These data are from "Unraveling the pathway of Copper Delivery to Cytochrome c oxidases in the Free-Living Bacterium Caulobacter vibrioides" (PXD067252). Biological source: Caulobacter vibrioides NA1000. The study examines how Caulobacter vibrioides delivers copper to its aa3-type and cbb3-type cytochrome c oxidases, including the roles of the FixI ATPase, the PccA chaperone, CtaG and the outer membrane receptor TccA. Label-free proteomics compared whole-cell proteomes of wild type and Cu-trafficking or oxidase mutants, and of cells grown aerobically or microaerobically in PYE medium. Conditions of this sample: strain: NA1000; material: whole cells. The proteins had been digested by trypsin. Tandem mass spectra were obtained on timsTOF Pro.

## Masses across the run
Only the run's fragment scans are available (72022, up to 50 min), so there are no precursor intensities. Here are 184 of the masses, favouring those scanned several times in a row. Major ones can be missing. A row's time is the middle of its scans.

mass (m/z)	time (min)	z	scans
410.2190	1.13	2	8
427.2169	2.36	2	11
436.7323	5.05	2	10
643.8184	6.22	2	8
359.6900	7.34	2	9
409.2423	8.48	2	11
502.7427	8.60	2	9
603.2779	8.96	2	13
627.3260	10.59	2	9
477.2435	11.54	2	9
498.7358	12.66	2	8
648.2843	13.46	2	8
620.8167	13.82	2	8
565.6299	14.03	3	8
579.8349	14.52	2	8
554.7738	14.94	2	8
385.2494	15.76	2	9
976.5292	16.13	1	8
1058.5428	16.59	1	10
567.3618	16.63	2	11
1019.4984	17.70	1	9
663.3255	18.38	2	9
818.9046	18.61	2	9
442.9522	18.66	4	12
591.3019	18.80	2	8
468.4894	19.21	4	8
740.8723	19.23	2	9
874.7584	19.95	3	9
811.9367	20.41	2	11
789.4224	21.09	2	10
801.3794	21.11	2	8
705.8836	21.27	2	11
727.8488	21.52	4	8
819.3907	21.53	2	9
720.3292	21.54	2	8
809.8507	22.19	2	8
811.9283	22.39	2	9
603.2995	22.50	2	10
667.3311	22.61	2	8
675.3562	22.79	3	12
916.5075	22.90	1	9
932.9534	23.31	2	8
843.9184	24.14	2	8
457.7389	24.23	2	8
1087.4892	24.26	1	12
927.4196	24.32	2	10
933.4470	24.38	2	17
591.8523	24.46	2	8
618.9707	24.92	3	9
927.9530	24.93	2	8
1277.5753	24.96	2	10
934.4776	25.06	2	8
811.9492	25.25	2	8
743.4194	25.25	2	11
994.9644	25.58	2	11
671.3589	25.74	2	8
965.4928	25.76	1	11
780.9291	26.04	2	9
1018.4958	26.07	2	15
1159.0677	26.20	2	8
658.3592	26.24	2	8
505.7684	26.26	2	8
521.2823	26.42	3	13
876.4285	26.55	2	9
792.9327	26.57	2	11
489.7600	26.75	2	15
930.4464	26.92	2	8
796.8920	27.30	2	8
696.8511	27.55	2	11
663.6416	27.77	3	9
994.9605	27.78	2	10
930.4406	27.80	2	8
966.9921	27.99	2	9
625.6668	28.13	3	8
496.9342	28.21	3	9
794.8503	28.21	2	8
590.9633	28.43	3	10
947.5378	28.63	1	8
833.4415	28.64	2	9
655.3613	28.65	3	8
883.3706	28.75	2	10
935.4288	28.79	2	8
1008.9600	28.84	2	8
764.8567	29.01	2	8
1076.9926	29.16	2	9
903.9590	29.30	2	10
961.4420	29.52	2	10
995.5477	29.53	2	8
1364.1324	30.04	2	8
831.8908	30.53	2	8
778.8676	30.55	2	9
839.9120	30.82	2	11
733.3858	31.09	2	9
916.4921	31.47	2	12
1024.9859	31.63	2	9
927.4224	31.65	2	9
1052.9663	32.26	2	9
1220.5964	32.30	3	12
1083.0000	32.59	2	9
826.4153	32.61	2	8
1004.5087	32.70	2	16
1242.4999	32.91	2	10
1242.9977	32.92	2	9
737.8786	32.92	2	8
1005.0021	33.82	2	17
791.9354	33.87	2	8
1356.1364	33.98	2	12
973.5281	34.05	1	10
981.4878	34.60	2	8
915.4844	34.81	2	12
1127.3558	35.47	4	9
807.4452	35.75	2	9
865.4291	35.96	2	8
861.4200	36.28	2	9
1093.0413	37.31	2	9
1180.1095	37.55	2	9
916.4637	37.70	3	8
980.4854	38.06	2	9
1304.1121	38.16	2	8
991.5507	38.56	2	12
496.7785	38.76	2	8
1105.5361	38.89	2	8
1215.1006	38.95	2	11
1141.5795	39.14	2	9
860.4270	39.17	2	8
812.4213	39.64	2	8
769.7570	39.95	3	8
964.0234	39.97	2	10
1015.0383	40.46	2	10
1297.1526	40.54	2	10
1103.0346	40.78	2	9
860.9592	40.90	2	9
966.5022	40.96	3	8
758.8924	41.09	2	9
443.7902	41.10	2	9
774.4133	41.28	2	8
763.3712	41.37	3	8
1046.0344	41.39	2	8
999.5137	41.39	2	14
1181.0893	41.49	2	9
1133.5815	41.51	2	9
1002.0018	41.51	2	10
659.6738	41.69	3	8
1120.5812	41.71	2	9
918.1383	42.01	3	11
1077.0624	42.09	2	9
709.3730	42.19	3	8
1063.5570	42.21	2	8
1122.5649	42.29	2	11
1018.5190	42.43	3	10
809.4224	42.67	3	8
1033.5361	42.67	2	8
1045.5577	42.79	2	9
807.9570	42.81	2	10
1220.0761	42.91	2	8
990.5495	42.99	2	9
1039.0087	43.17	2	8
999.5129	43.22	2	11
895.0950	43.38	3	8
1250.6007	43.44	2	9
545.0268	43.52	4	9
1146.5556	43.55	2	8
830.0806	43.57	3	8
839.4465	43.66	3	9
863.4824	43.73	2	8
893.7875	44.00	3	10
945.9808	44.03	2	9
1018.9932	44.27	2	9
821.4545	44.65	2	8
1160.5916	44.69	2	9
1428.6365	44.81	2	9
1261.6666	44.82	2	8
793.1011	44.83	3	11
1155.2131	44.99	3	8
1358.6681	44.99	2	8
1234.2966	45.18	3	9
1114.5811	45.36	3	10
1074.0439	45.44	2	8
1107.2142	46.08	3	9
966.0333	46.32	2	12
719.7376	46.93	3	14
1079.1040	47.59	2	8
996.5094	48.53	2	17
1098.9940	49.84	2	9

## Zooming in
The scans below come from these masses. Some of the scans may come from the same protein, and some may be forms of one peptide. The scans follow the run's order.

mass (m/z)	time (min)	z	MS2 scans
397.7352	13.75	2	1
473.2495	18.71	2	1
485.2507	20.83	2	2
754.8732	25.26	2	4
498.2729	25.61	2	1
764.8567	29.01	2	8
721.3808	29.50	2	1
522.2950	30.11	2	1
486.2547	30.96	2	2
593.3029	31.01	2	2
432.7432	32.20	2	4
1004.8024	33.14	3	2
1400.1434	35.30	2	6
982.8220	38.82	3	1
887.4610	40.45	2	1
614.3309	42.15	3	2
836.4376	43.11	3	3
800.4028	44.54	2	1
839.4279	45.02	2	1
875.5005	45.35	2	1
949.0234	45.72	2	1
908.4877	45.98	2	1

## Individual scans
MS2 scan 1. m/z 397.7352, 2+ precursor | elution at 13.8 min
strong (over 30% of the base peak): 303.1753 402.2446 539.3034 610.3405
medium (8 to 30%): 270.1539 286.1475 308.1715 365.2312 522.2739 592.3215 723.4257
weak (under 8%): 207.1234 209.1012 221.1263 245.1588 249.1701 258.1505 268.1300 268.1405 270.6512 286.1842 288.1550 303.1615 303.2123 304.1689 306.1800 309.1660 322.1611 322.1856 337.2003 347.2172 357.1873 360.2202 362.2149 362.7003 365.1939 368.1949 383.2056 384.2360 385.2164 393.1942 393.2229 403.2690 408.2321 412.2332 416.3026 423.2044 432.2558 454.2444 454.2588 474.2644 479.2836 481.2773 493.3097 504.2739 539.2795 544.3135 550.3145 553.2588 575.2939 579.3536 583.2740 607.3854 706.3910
Candidate: ALAHVGAR, probability 99%
From: Carbamoyl phosphate synthase small chain (carA, Q9A4J7)
Marked peaks: 209.1012 internal-AH | 270.1539 y5^2+ | 286.1475 y3-NH3 | 303.1753 y3 | 308.1715 internal-AHV | 322.1856 internal-LAH | 362.2149 y7^2+ | 365.1939 internal-AHVG | 365.2312 a4 | 384.2360 y4-H2O | 385.2164 y4-NH3 | 393.2229 b4 | 402.2446 y4 | 522.2739 y5-NH3 | 539.3034 y5 | 610.3405 y6 | 706.3910 y7-NH3 | 723.4257 y7

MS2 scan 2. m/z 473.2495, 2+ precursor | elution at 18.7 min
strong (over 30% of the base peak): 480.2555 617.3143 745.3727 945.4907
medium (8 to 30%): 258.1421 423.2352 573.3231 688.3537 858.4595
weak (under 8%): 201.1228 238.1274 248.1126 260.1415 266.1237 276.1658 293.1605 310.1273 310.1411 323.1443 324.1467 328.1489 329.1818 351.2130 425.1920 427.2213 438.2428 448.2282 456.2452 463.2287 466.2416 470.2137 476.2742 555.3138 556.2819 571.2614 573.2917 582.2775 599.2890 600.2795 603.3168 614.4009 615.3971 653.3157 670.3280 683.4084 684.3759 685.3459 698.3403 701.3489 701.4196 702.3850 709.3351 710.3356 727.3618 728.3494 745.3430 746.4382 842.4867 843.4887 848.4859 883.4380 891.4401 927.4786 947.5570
Candidate: SLGAHGFTR, probability 99%
From: Creatinine amidohydrolase family protein (CCNA_03693, A0A0H3CFN8)
Marked peaks: 201.1228 b2 | 258.1421 b3 | 266.1237 internal-GAH | 276.1658 y2 | 323.1443 internal-GAHG | 329.1818 b4 | 423.2352 y3 | 438.2428 a5 | 448.2282 b5-H2O | 463.2287 y4-NH3 | 466.2416 b5 | 480.2555 y4 | 617.3143 y5 | 670.3280 b7 | 688.3537 y6 | 727.3618 y7-H2O | 728.3494 y7-NH3 | 745.3727 y7 | 858.4595 y8 | 945.4907 precursor

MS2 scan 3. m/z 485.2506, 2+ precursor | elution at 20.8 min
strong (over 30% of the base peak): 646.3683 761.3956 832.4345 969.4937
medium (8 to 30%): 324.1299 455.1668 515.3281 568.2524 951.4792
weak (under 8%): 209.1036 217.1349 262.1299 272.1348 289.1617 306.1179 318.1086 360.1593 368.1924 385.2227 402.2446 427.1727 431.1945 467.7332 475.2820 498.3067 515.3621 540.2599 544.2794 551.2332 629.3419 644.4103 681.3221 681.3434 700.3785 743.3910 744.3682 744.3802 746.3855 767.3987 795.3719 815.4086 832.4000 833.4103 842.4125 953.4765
Candidate: HADMLINR, probability 99%
From: Bacterioferritin (CCNA_03371, A0A0H3CC54)
Marked peaks: 209.1036 b2 | 272.1348 y2-NH3 | 289.1617 y2 | 306.1179 b3-H2O | 318.1086 internal-ADM | 324.1299 b3 | 360.1593 internal-DML | 385.2227 y3-NH3 | 402.2446 y3 | 427.1727 a4 | 431.1945 internal-ADML | 455.1668 b4 | 498.3067 y4-NH3 | 515.3281 y4 | 540.2599 a5 | 568.2524 b5 | 629.3419 y5-NH3 | 646.3683 y5 | 681.3434 b6 | 743.3910 y6-H2O | 744.3682 y6-NH3 | 761.3956 y6 | 795.3719 b7 | 815.4086 y7-NH3 | 832.4345 y7 | 969.4937 precursor

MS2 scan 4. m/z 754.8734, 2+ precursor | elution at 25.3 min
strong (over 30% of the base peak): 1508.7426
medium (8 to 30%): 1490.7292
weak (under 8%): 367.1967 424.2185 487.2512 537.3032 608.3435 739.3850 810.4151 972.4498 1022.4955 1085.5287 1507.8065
Candidate: KATGEPDAMAIGYGK, probability 99%
From: Acetyl-coenzyme A carboxylase carboxyl transferase subunit beta (accD, B8H660)
Marked peaks: 367.1967 y3 | 424.2185 y4 | 487.2512 b5 | 537.3032 y5 | 608.3435 y6 | 739.3850 y7 | 810.4151 y8 | 972.4498 b10 | 1022.4955 y10 | 1085.5287 b11 | 1508.7426 precursor

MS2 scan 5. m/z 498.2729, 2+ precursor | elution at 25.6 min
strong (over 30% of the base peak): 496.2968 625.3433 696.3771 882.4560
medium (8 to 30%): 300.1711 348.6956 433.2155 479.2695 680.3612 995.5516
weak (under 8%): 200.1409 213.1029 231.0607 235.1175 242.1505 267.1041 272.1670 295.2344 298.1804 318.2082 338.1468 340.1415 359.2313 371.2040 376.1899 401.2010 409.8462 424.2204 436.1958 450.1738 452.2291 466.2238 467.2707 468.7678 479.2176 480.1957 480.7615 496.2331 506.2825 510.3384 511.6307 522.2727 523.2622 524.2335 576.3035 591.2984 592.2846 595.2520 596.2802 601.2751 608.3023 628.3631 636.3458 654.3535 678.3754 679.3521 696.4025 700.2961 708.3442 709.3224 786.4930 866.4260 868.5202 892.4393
Candidate: LWAEHALR, probability 99%
From: Probable membrane transporter protein (CCNA_03600, A0A0H3CFE0)
Marked peaks: 300.1711 b2 | 338.1468 internal-AEH | 348.6956 y6^2+ | 371.2040 b3 | 433.2155 y7-NH3^2+ | 479.2695 y4-NH3 | 496.2968 y4 | 625.3433 y5 | 678.3754 y6-H2O | 679.3521 y6-NH3 | 696.3771 y6 | 708.3442 b6 | 882.4560 y7

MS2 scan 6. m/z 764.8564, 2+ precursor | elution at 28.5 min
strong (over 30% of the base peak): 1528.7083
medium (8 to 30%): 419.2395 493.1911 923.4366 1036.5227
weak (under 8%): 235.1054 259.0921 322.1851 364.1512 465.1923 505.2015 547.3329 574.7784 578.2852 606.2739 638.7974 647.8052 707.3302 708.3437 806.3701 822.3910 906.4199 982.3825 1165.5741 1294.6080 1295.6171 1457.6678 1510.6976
Candidate: no confident match

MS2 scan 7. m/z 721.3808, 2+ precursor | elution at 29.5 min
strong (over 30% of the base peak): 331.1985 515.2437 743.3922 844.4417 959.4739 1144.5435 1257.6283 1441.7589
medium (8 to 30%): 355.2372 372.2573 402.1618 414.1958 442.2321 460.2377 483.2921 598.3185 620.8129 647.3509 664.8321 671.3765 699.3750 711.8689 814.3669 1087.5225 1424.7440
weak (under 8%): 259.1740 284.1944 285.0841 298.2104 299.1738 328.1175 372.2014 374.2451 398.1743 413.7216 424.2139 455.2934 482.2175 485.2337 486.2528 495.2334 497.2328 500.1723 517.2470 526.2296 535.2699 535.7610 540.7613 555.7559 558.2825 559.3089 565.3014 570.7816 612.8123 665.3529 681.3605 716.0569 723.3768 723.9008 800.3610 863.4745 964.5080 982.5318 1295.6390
Candidate: LALGQDTPSVEPSK, probability 99%
From: Myo-inositol-hexaphosphate 3-phosphohydrolase (CCNA_01353, A0A0H3C7P7)
Marked peaks: 298.2104 b3 | 331.1985 y3 | 355.2372 b4 | 372.2014 y7^2+ | 402.1618 internal-GQDT | 413.7216 y8-H2O^2+ | 414.1958 internal-LGQD | 442.2321 y4-H2O | 455.2934 a5 | 460.2377 y4 | 483.2921 b5 | 535.2699 y10-H2O^2+ | 535.7610 y10-NH3^2+ | 559.3089 y5 | 598.3185 b6 | 620.8129 y12-NH3^2+ | 664.8321 y13^2+ | 681.3605 b7-H2O | 699.3750 b7 | 743.3922 y7 | 844.4417 y8 | 959.4739 y9 | 964.5080 b10-H2O | 982.5318 b10 | 1087.5225 y10 | 1144.5435 y11 | 1257.6283 y12 | 1295.6390 b13 | 1441.7589 precursor

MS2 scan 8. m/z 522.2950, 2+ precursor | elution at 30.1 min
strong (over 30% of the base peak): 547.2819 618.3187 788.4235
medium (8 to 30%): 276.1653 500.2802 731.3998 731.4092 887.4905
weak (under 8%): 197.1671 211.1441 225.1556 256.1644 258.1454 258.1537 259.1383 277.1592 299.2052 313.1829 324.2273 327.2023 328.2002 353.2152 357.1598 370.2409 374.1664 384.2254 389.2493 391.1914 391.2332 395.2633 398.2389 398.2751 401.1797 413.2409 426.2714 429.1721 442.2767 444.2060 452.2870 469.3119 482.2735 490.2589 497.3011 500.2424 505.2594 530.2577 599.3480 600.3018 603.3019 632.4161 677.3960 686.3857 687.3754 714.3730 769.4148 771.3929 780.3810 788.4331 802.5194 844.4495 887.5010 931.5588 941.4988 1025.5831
Candidate: GVVGLAGVDTR, probability 99%
From: Carbamoyl phosphate synthase small chain (carA, Q9A4J7)
Marked peaks: 256.1644 b3 | 258.1537 y2-H2O | 259.1383 y2-NH3 | 276.1653 y2 | 313.1829 b4 | 374.1664 y3-NH3 | 391.1914 y3 | 398.2751 a5 | 426.2714 b5 | 469.3119 a6 | 490.2589 y4 | 497.3011 b6 | 530.2577 y5-NH3 | 547.2819 y5 | 600.3018 y6-H2O | 618.3187 y6 | 714.3730 y7-NH3 | 731.4092 y7 | 771.3929 y8-NH3 | 788.4235 y8 | 887.4905 y9
Probably mixed in: IEAVIKPFK (2+), giving 391.2332 y3 | 413.2409 b4 | 802.5194 y7 | 931.5588 y8

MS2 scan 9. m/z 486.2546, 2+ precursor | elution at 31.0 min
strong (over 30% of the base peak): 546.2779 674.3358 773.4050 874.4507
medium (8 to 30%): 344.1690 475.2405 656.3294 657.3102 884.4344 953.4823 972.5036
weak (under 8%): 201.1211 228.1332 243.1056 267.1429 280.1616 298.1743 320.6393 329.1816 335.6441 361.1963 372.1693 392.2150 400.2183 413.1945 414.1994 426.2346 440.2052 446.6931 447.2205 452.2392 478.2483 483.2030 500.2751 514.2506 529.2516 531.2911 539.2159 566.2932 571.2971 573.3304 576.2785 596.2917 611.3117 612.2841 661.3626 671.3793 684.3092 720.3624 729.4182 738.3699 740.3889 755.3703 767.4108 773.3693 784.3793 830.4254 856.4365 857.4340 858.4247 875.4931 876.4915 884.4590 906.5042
Candidate: PTVQANWR, probability 99%
From: Carbamoyl phosphate synthase small chain (carA, Q9A4J7)
Marked peaks: 201.1211 internal-TV | 228.1332 internal-VQ | 280.1616 b3-H2O | 298.1743 b3 | 329.1816 internal-TVQ | 344.1690 y2-NH3 | 361.1963 y2 | 372.1693 internal-ANW | 400.2183 internal-TVQA | 426.2346 b4 | 475.2405 y3 | 529.2516 y4-NH3 | 546.2779 y4 | 611.3117 b6 | 657.3102 y5-NH3 | 674.3358 y5 | 773.4050 y6 | 856.4365 y7-H2O | 874.4507 y7

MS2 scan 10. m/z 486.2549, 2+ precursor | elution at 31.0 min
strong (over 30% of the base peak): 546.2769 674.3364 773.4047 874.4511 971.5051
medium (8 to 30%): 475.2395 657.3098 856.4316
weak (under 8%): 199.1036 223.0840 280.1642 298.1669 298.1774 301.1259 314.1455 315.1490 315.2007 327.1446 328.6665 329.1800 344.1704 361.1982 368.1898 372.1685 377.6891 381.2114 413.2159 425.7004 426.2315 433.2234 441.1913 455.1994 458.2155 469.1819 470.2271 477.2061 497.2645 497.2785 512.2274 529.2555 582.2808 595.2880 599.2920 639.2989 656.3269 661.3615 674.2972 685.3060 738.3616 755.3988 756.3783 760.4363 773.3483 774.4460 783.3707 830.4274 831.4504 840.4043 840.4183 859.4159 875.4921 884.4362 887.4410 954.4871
The same precursor as scan 9 and at about the same time. The peaks in common include that scan's b3, b4, y2, y3, y4, y5, y6 and y7.
Candidate: PTVQANWR, probability 99%
From: Carbamoyl phosphate synthase small chain (carA, Q9A4J7)
Marked peaks: 280.1642 b3-H2O | 298.1774 b3 | 314.1455 internal-QAN | 329.1800 internal-TVQ | 344.1704 y2-NH3 | 361.1982 y2 | 372.1685 internal-ANW | 413.2159 internal-VQAN | 426.2315 b4 | 458.2155 y3-NH3 | 475.2395 y3 | 529.2555 y4-NH3 | 546.2769 y4 | 657.3098 y5-NH3 | 674.3364 y5 | 756.3783 y6-NH3 | 773.4047 y6 | 856.4316 y7-H2O | 874.4511 y7 | 971.5051 precursor

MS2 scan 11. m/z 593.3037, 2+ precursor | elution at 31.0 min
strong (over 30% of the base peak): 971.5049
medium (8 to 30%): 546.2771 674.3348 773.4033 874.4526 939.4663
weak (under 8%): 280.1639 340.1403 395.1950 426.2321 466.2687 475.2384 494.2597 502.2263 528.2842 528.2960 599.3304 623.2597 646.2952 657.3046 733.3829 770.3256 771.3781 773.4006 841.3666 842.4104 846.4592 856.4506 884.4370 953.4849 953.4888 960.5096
Compared with scan 10, the neutral mass is about 214.10 Da heavier. Recurring here: scan 10's y3, y4, y5, y6 and y7.
Candidate: DVPTVQANWR, probability 99%
From: Carbamoyl phosphate synthase small chain (carA, Q9A4J7)
Marked peaks: 395.1950 b4-H2O | 426.2321 internal-PTVQ | 475.2384 y3 | 494.2597 b5-H2O | 546.2771 y4 | 657.3046 y5-NH3 | 674.3348 y5 | 773.4033 y6 | 874.4526 y7 | 953.4888 y8-H2O | 971.5049 y8
Probably mixed in: AHMPADFAPAGDAPHFK (3+), giving 340.1403 b3 | 599.3304 y5 | 623.2597 b6 | 770.3256 b7 | 771.3781 y7 | 841.3666 b8 | 842.4104 y8 | 939.4663 y9

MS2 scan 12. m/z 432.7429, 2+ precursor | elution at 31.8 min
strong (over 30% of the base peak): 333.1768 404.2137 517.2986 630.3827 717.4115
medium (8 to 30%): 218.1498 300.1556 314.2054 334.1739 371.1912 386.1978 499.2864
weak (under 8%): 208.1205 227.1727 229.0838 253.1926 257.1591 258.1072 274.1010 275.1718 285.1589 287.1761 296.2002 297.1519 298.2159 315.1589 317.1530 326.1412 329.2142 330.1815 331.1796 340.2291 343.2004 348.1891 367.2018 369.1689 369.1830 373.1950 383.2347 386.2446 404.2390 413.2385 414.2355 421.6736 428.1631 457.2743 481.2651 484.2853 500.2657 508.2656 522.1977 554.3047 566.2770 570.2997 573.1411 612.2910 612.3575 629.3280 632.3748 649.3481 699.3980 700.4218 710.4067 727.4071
Candidate: FSIIADAK, probability 99%
From: Histidine phosphotransferase ChpT (chpT, A0A0H3CDR5)
Marked peaks: 218.1498 y2 | 258.1072 internal-ADA | 300.1556 internal-IAD | 314.2054 internal-SII | 330.1815 b3-H2O | 333.1768 y3 | 348.1891 b3 | 371.1912 internal-IADA | 404.2137 y4 | 413.2385 internal-IIAD | 499.2864 y5-H2O | 500.2657 y5-NH3 | 517.2986 y5 | 629.3280 b6-H2O | 630.3827 y6 | 699.3980 y7-H2O | 717.4115 y7

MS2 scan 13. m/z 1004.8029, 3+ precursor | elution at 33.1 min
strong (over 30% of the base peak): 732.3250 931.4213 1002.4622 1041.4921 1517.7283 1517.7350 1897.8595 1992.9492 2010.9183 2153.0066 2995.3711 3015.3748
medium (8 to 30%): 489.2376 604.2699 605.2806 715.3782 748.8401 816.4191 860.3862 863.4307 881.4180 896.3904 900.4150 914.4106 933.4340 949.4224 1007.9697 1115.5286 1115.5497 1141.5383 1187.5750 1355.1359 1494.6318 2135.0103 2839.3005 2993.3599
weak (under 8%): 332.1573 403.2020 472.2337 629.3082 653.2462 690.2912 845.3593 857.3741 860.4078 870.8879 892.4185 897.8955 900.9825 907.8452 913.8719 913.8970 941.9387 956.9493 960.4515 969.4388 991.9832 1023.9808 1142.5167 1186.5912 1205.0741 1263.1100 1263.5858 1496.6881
Candidate: GRTDVSVTYDSADQPYAAIAAQQDGQER, probability 90%
From: LptE superfamily protein (CCNA_03866, A0A0H3CG81)
Marked peaks: 489.2376 y4 | 604.2699 y5 | 629.3082 y12^2+ | 715.3782 b7 | 732.3250 y6 | 816.4191 b8 | 860.3862 y7 | 913.8970 b17^2+ | 914.4106 y8-NH3 | 931.4213 y8 | 949.4224 b18^2+ | 1002.4622 y9 | 1041.4921 b20^2+ | 1115.5497 y10 | 1186.5912 y11 | 1205.0741 b23^2+ | 1355.1359 b26^2+ | 1517.7350 y14 | 1897.8595 b18 | 1992.9492 b19-H2O | 2010.9183 b19 | 2135.0103 b21-H2O | 2153.0066 b21

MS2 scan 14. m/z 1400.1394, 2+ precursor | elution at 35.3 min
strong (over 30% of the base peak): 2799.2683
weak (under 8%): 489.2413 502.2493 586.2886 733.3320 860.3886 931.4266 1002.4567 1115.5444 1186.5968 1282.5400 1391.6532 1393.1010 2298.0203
Relative to scan 13, this peptide measures about 213.12 Da lighter. Shared peaks include scan 13's y4, y7, y8, y9, y10 and y11. Moved by the same mass: that scan's b7 to 502.2493 (b5 here).
Candidate: TDVSVTYDSADQPYAAIAAQQDGQER, probability 90%
From: LptE superfamily protein (CCNA_03866, A0A0H3CG81)
Marked peaks: 489.2413 y4 | 502.2493 b5 | 860.3886 y7 | 931.4266 y8 | 1002.4567 y9 | 1115.5444 y10 | 1186.5968 y11 | 1282.5400 b12 | 2298.0203 y21 | 2799.2683 precursor

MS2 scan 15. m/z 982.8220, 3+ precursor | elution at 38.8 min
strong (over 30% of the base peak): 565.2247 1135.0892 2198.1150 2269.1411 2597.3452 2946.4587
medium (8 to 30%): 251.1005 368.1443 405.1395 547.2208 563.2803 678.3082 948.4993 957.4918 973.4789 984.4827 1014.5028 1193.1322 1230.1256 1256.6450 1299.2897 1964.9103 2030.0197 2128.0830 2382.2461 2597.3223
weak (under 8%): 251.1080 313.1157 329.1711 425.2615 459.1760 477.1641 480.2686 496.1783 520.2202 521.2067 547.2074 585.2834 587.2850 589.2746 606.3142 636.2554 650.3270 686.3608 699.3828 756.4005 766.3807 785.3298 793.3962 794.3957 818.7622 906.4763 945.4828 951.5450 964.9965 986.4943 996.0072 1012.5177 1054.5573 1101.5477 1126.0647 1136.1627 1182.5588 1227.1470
Candidate: DYASGAIAAVDARPLQLGYSGEGVC(cam)LHR, probability 90%
From: Myo-inositol-hexaphosphate 3-phosphohydrolase (CCNA_01353, A0A0H3C7P7)
Marked peaks: 251.1005 a2 | 425.2615 y3 | 547.2208 b6-H2O | 565.2247 b6 | 585.2834 y4 | 589.2746 y10^2+ | 678.3082 b7 | 1014.5028 y18^2+ | 1126.0647 y21-H2O^2+ | 1135.0892 y21^2+ | 1227.1470 y23^2+ | 2198.1150 y20 | 2269.1411 y21 | 2382.2461 y22 | 2597.3223 y25 | 2946.4587 precursor

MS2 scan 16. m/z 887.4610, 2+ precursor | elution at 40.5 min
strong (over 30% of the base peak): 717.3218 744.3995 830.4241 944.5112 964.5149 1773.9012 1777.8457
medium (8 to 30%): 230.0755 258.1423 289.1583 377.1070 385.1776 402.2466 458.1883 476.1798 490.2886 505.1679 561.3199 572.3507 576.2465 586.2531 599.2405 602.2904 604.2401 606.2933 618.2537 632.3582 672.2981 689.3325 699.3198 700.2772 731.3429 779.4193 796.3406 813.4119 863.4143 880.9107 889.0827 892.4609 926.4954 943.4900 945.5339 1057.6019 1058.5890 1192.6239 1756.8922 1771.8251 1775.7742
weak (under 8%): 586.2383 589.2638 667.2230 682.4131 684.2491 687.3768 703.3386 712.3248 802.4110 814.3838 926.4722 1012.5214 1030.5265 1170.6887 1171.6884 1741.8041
Candidate: VTC(cam)DQLILSGDGLLNR, probability 99%
From: FAD dependent oxidoreductase (CCNA_03229, A0A0H3CCN0)
Marked peaks: 230.0755 internal-GDG | 258.1423 internal-LSG | 289.1583 y2 | 402.2466 y3 | 476.1798 b4 | 505.1679 internal-TC(cam)DQ | 572.3507 y5 | 576.2465 a5 | 604.2401 b5 | 687.3768 y6 | 689.3325 a6 | 699.3198 b6-H2O | 717.3218 b6 | 744.3995 y7 | 813.4119 y8-H2O | 926.4722 b8-NH3 | 926.4954 y9-H2O | 943.4900 b8 | 944.5112 y9 | 1012.5214 b9-H2O | 1030.5265 b9 | 1057.6019 y10 | 1170.6887 y11 | 1171.6884 y11 isotope

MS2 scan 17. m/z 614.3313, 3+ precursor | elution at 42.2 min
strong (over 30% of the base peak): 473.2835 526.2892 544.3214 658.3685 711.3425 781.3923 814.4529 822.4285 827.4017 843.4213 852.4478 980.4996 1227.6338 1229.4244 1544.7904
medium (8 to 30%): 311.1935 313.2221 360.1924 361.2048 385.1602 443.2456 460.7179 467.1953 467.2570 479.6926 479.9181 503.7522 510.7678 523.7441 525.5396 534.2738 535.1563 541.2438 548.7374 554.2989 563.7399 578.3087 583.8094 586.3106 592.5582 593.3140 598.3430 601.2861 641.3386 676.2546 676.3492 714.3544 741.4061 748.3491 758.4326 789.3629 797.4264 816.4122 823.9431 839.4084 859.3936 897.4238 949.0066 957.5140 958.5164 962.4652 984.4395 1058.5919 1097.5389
Candidate: LKNWWDLAGVNALANR, probability 90%
From: Creatinine amidohydrolase family protein (CCNA_03693, A0A0H3CFN8)
Marked peaks: 360.1924 y3 | 443.2456 y9^2+ | 473.2835 y4 | 534.2738 b9-NH3^2+ | 544.3214 y5 | 583.8094 b10-NH3^2+ | 641.3386 y6-NH3 | 658.3685 y6 | 676.3492 b12-NH3^2+ | 741.4061 b13^2+ | 797.4264 y8-NH3 | 814.4529 y8 | 843.4213 b6

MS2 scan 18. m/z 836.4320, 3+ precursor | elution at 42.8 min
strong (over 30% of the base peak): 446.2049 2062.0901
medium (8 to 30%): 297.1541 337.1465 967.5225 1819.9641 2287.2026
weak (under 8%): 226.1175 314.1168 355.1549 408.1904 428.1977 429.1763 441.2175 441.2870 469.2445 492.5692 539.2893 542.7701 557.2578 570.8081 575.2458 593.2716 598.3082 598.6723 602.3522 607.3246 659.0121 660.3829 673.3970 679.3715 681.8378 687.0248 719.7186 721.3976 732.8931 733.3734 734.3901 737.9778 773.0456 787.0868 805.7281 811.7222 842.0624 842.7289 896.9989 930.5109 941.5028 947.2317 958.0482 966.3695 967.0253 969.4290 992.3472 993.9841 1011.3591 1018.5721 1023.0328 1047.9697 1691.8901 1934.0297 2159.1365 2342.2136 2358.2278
Candidate: LAQGVFAHVRPTLDWQIEPQAM, probability 90%
From: Histidine phosphotransferase ChpT (chpT, A0A0H3CDR5)
Marked peaks: 226.1175 internal-PQ | 297.1541 internal-PQA | 428.1977 y4-H2O | 429.1763 y4-NH3 | 446.2049 y4 | 575.2458 y5 | 967.0253 b17^2+ | 967.5225 b17^2+ isotope | 1023.0328 b18-NH3^2+ | 1691.8901 b15 | 1819.9641 b16 | 2062.0901 b18 | 2159.1365 b19 | 2287.2026 b20 | 2358.2278 b21

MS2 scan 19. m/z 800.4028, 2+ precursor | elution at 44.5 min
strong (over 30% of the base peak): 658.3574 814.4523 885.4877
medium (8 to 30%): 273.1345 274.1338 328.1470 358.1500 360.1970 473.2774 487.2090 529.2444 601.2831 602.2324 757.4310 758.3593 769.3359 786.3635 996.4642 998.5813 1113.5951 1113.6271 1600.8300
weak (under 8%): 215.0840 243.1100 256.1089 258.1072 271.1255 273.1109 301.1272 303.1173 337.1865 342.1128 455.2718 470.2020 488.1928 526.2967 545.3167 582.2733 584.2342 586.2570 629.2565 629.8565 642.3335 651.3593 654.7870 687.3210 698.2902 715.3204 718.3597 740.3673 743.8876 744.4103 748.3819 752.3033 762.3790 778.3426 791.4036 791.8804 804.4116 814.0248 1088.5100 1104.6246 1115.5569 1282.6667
Against scan 17, this peptide measures about 241.18 Da lighter. Recurring here: that scan's y3, y4, y6 and y8. Shifted by that mass: that scan's b6 to 602.2324 (b4 here).
Candidate: NWWDLAGVNALANR, probability 99%
From: Creatinine amidohydrolase family protein (CCNA_03693, A0A0H3CFN8)
Marked peaks: 273.1345 a2 | 301.1272 b2 | 360.1970 y3 | 455.2718 y4-H2O | 473.2774 y4 | 487.2090 b3 | 488.1928 internal-WWD | 584.2342 b4-H2O | 602.2324 b4 | 658.3574 y6 | 687.3210 a5 | 698.2902 b5-NH3 | 715.3204 b5 | 757.4310 y7 | 758.3593 a6 | 769.3359 b6-NH3 | 786.3635 b6 | 791.4036 precursor-H2O^2+ | 791.8804 precursor-NH3^2+ | 814.4523 y8 | 885.4877 y9 | 998.5813 y10 | 1113.5951 y11 | 1282.6667 y12-NH3

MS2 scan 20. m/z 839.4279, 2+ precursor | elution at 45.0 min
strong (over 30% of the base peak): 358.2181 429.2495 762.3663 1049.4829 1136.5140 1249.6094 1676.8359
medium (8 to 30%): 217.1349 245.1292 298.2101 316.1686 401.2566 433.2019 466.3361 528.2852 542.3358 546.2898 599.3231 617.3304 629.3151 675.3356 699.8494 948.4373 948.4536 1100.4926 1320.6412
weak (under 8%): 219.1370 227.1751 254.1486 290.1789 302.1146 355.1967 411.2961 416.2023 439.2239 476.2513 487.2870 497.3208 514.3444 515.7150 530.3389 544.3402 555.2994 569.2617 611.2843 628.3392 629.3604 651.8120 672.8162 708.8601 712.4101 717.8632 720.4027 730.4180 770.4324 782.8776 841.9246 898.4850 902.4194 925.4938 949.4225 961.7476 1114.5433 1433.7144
Candidate: MLLALSTWSEIEER, probability 99%
From: Creatinine amidohydrolase family protein (CCNA_03693, A0A0H3CFN8)
Marked peaks: 217.1349 a2 | 227.1751 internal-LL | 245.1292 b2 | 298.2101 internal-LLA | 358.2181 b3 | 401.2566 a4 | 411.2961 internal-LLAL | 429.2495 b4 | 433.2019 y3 | 528.2852 y4-H2O | 542.3358 b5 | 546.2898 y4 | 629.3604 b6 | 651.8120 y11-H2O^2+ | 675.3356 y5 | 708.8601 y12-NH3^2+ | 712.4101 b7-H2O | 730.4180 b7 | 762.3663 y6 | 898.4850 b8-H2O | 948.4373 y7 | 1049.4829 y8 | 1114.5433 b10-H2O | 1136.5140 y9 | 1249.6094 y10 | 1320.6412 y11 | 1433.7144 y12

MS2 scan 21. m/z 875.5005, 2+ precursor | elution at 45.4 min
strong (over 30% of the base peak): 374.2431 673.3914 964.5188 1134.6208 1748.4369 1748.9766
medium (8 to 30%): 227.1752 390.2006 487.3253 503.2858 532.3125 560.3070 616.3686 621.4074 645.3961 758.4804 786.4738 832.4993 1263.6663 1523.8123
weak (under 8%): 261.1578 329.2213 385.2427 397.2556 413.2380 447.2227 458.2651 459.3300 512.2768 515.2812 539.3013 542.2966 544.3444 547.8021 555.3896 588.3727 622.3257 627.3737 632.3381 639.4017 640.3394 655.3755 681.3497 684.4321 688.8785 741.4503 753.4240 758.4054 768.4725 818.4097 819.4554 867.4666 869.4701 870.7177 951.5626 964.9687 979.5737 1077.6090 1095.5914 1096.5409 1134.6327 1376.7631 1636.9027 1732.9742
Candidate: ILFLEGLPNLQDLHK, probability 99%
From: Bacterioferritin (CCNA_03371, A0A0H3CC54)
Marked peaks: 227.1752 b2 | 261.1578 internal-LF | 374.2431 b3 | 390.2006 internal-FLE | 397.2556 y3 | 413.2380 internal-LEGL | 447.2227 internal-FLEG | 459.3300 a4 | 487.3253 b4 | 503.2858 internal-LFLE | 512.2768 y4 | 539.3013 y9^2+ | 588.3727 a5 | 616.3686 b5 | 622.3257 y5-H2O | 632.3381 y11^2+ | 640.3394 y5 | 645.3961 a6 | 655.3755 b6-H2O | 673.3914 b6 | 688.8785 y12^2+ | 753.4240 y6 | 758.4804 a7 | 786.4738 b7 | 867.4666 y7 | 964.5188 y8 | 1077.6090 y9 | 1134.6208 y10 | 1263.6663 y11 | 1523.8123 y13 | 1636.9027 y14

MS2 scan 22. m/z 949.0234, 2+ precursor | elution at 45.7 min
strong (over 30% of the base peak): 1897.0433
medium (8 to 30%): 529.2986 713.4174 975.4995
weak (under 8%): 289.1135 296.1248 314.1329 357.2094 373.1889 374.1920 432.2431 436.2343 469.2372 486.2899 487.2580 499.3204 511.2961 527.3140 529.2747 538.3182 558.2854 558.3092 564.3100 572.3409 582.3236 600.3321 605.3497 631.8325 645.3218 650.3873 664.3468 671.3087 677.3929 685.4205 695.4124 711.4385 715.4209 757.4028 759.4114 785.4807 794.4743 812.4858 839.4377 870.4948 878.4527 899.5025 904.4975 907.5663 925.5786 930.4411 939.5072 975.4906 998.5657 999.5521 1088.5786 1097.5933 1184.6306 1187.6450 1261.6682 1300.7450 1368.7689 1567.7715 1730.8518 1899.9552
Candidate: KLDAVSVWGAILDPIGDK, probability 90%
From: CDP-diacylglycerol--glycerol-3-phosphate 3-phosphatidyltransferase (CCNA_03002, A0A0H3CAH8)
Marked peaks: 357.2094 b3 | 432.2431 y4 | 499.3204 a5 | 511.2961 y5-H2O | 527.3140 b5 | 529.2986 y5 | 685.4205 a7 | 695.4124 b7-H2O | 713.4174 b7 | 757.4028 y7 | 870.4948 y8 | 899.5025 b8 | 939.5072 b9-NH3 | 998.5657 y10 | 1184.6306 y11 | 1368.7689 b13 | 1897.0433 precursor

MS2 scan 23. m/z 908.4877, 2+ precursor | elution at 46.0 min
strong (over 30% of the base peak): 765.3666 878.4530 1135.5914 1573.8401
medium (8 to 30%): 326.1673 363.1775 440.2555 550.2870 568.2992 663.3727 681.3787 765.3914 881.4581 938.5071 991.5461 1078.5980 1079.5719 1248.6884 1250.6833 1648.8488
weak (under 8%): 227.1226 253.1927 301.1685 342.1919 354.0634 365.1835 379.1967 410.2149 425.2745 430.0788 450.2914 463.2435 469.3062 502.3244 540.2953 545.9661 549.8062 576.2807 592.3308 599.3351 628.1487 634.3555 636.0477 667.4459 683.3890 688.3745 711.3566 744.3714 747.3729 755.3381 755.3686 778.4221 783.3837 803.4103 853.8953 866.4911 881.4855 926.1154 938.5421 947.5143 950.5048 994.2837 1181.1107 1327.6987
Candidate: ELPEVLGSLLGTLMMGR, probability 90%
From: Acetyl-coenzyme A carboxylase carboxyl transferase subunit beta (accD, B8H660)
Marked peaks: 326.1673 internal-PEV | 363.1775 y3 | 550.2870 b5-H2O | 568.2992 b5 | 663.3727 b6-H2O | 681.3787 b6 | 747.3729 y7-H2O | 765.3666 y7 | 778.4221 y15-H2O^2+ | 878.4530 y8 | 938.5071 b9 | 991.5461 y9 | 1135.5914 y11 | 1248.6884 y12 | 1573.8401 y15

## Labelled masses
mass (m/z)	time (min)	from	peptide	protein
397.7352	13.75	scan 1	ALAHVGAR	carA
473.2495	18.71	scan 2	SLGAHGFTR	Creatinine amidohydrolase family protein (A0A0H3CFN8)
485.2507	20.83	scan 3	HADMLINR	Bacterioferritin (A0A0H3CC54)
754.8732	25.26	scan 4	KATGEPDAMAIGYGK	accD
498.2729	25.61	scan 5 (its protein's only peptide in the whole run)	LWAEHALR	Probable membrane transporter protein (A0A0H3CFE0) (rests on one peptide)
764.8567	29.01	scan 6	unknown	-
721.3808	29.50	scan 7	LALGQDTPSVEPSK	Myo-inositol-hexaphosphate 3-phosphohydrolase (A0A0H3C7P7)
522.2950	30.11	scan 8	GVVGLAGVDTR	carA
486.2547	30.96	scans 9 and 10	PTVQANWR	carA
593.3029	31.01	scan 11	DVPTVQANWR	carA
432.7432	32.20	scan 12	FSIIADAK	chpT
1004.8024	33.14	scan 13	GRTDVSVTYDSADQPYAAIAAQQDGQER	LptE superfamily protein (A0A0H3CG81)
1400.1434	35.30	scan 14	TDVSVTYDSADQPYAAIAAQQDGQER	LptE superfamily protein (A0A0H3CG81)
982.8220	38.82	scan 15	DYASGAIAAVDARPLQLGYSGEGVC(cam)LHR	Myo-inositol-hexaphosphate 3-phosphohydrolase (A0A0H3C7P7)
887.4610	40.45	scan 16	VTC(cam)DQLILSGDGLLNR	FAD dependent oxidoreductase (A0A0H3CCN0)
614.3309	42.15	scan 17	LKNWWDLAGVNALANR	Creatinine amidohydrolase family protein (A0A0H3CFN8)
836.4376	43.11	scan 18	LAQGVFAHVRPTLDWQIEPQAM	chpT
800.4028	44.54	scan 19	NWWDLAGVNALANR	Creatinine amidohydrolase family protein (A0A0H3CFN8)
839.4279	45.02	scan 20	MLLALSTWSEIEER	Creatinine amidohydrolase family protein (A0A0H3CFN8)
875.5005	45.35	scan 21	ILFLEGLPNLQDLHK	Bacterioferritin (A0A0H3CC54)
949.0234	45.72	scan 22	KLDAVSVWGAILDPIGDK	CDP-diacylglycerol--glycerol-3-phosphate 3-phosphatidyltransferase (A0A0H3CAH8)
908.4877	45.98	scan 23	ELPEVLGSLLGTLMMGR	accD

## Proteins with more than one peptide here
- Scans 1, 8, 9, 10 and 11: 4 peptides of Carbamoyl phosphate synthase small chain (carA, Q9A4J7). These scans cover residues 94-103, 116-126 and 217-224 of its 388 residues.
- Scans 2, 17, 19 and 20: 4 peptides of Creatinine amidohydrolase family protein (CCNA_03693, A0A0H3CFN8). These scans cover residues 1-14, 97-105 and 143-158 of its 251 residues.
- Scans 3 and 21: 2 peptides of Bacterioferritin (CCNA_03371, A0A0H3CC54). These scans cover residues 54-76 of its 159 residues.
- Scans 4 and 23: 2 peptides of Acetyl-coenzyme A carboxylase carboxyl transferase subunit beta (accD, B8H660). These scans cover residues 121-135 and 286-302 of its 307 residues.
- Scans 7 and 15: 2 peptides of Myo-inositol-hexaphosphate 3-phosphohydrolase (CCNA_01353, A0A0H3C7P7). These scans cover residues 116-143 and 335-348 of its 675 residues.
- Scans 12 and 18: 2 peptides of Histidine phosphotransferase ChpT (chpT, A0A0H3CDR5). These scans cover residues 100-121 and 157-164 of its 225 residues.
- Scans 13 and 14: 2 peptides of LptE superfamily protein (CCNA_03866, A0A0H3CG81). These scans cover residues 116-143 of its 166 residues.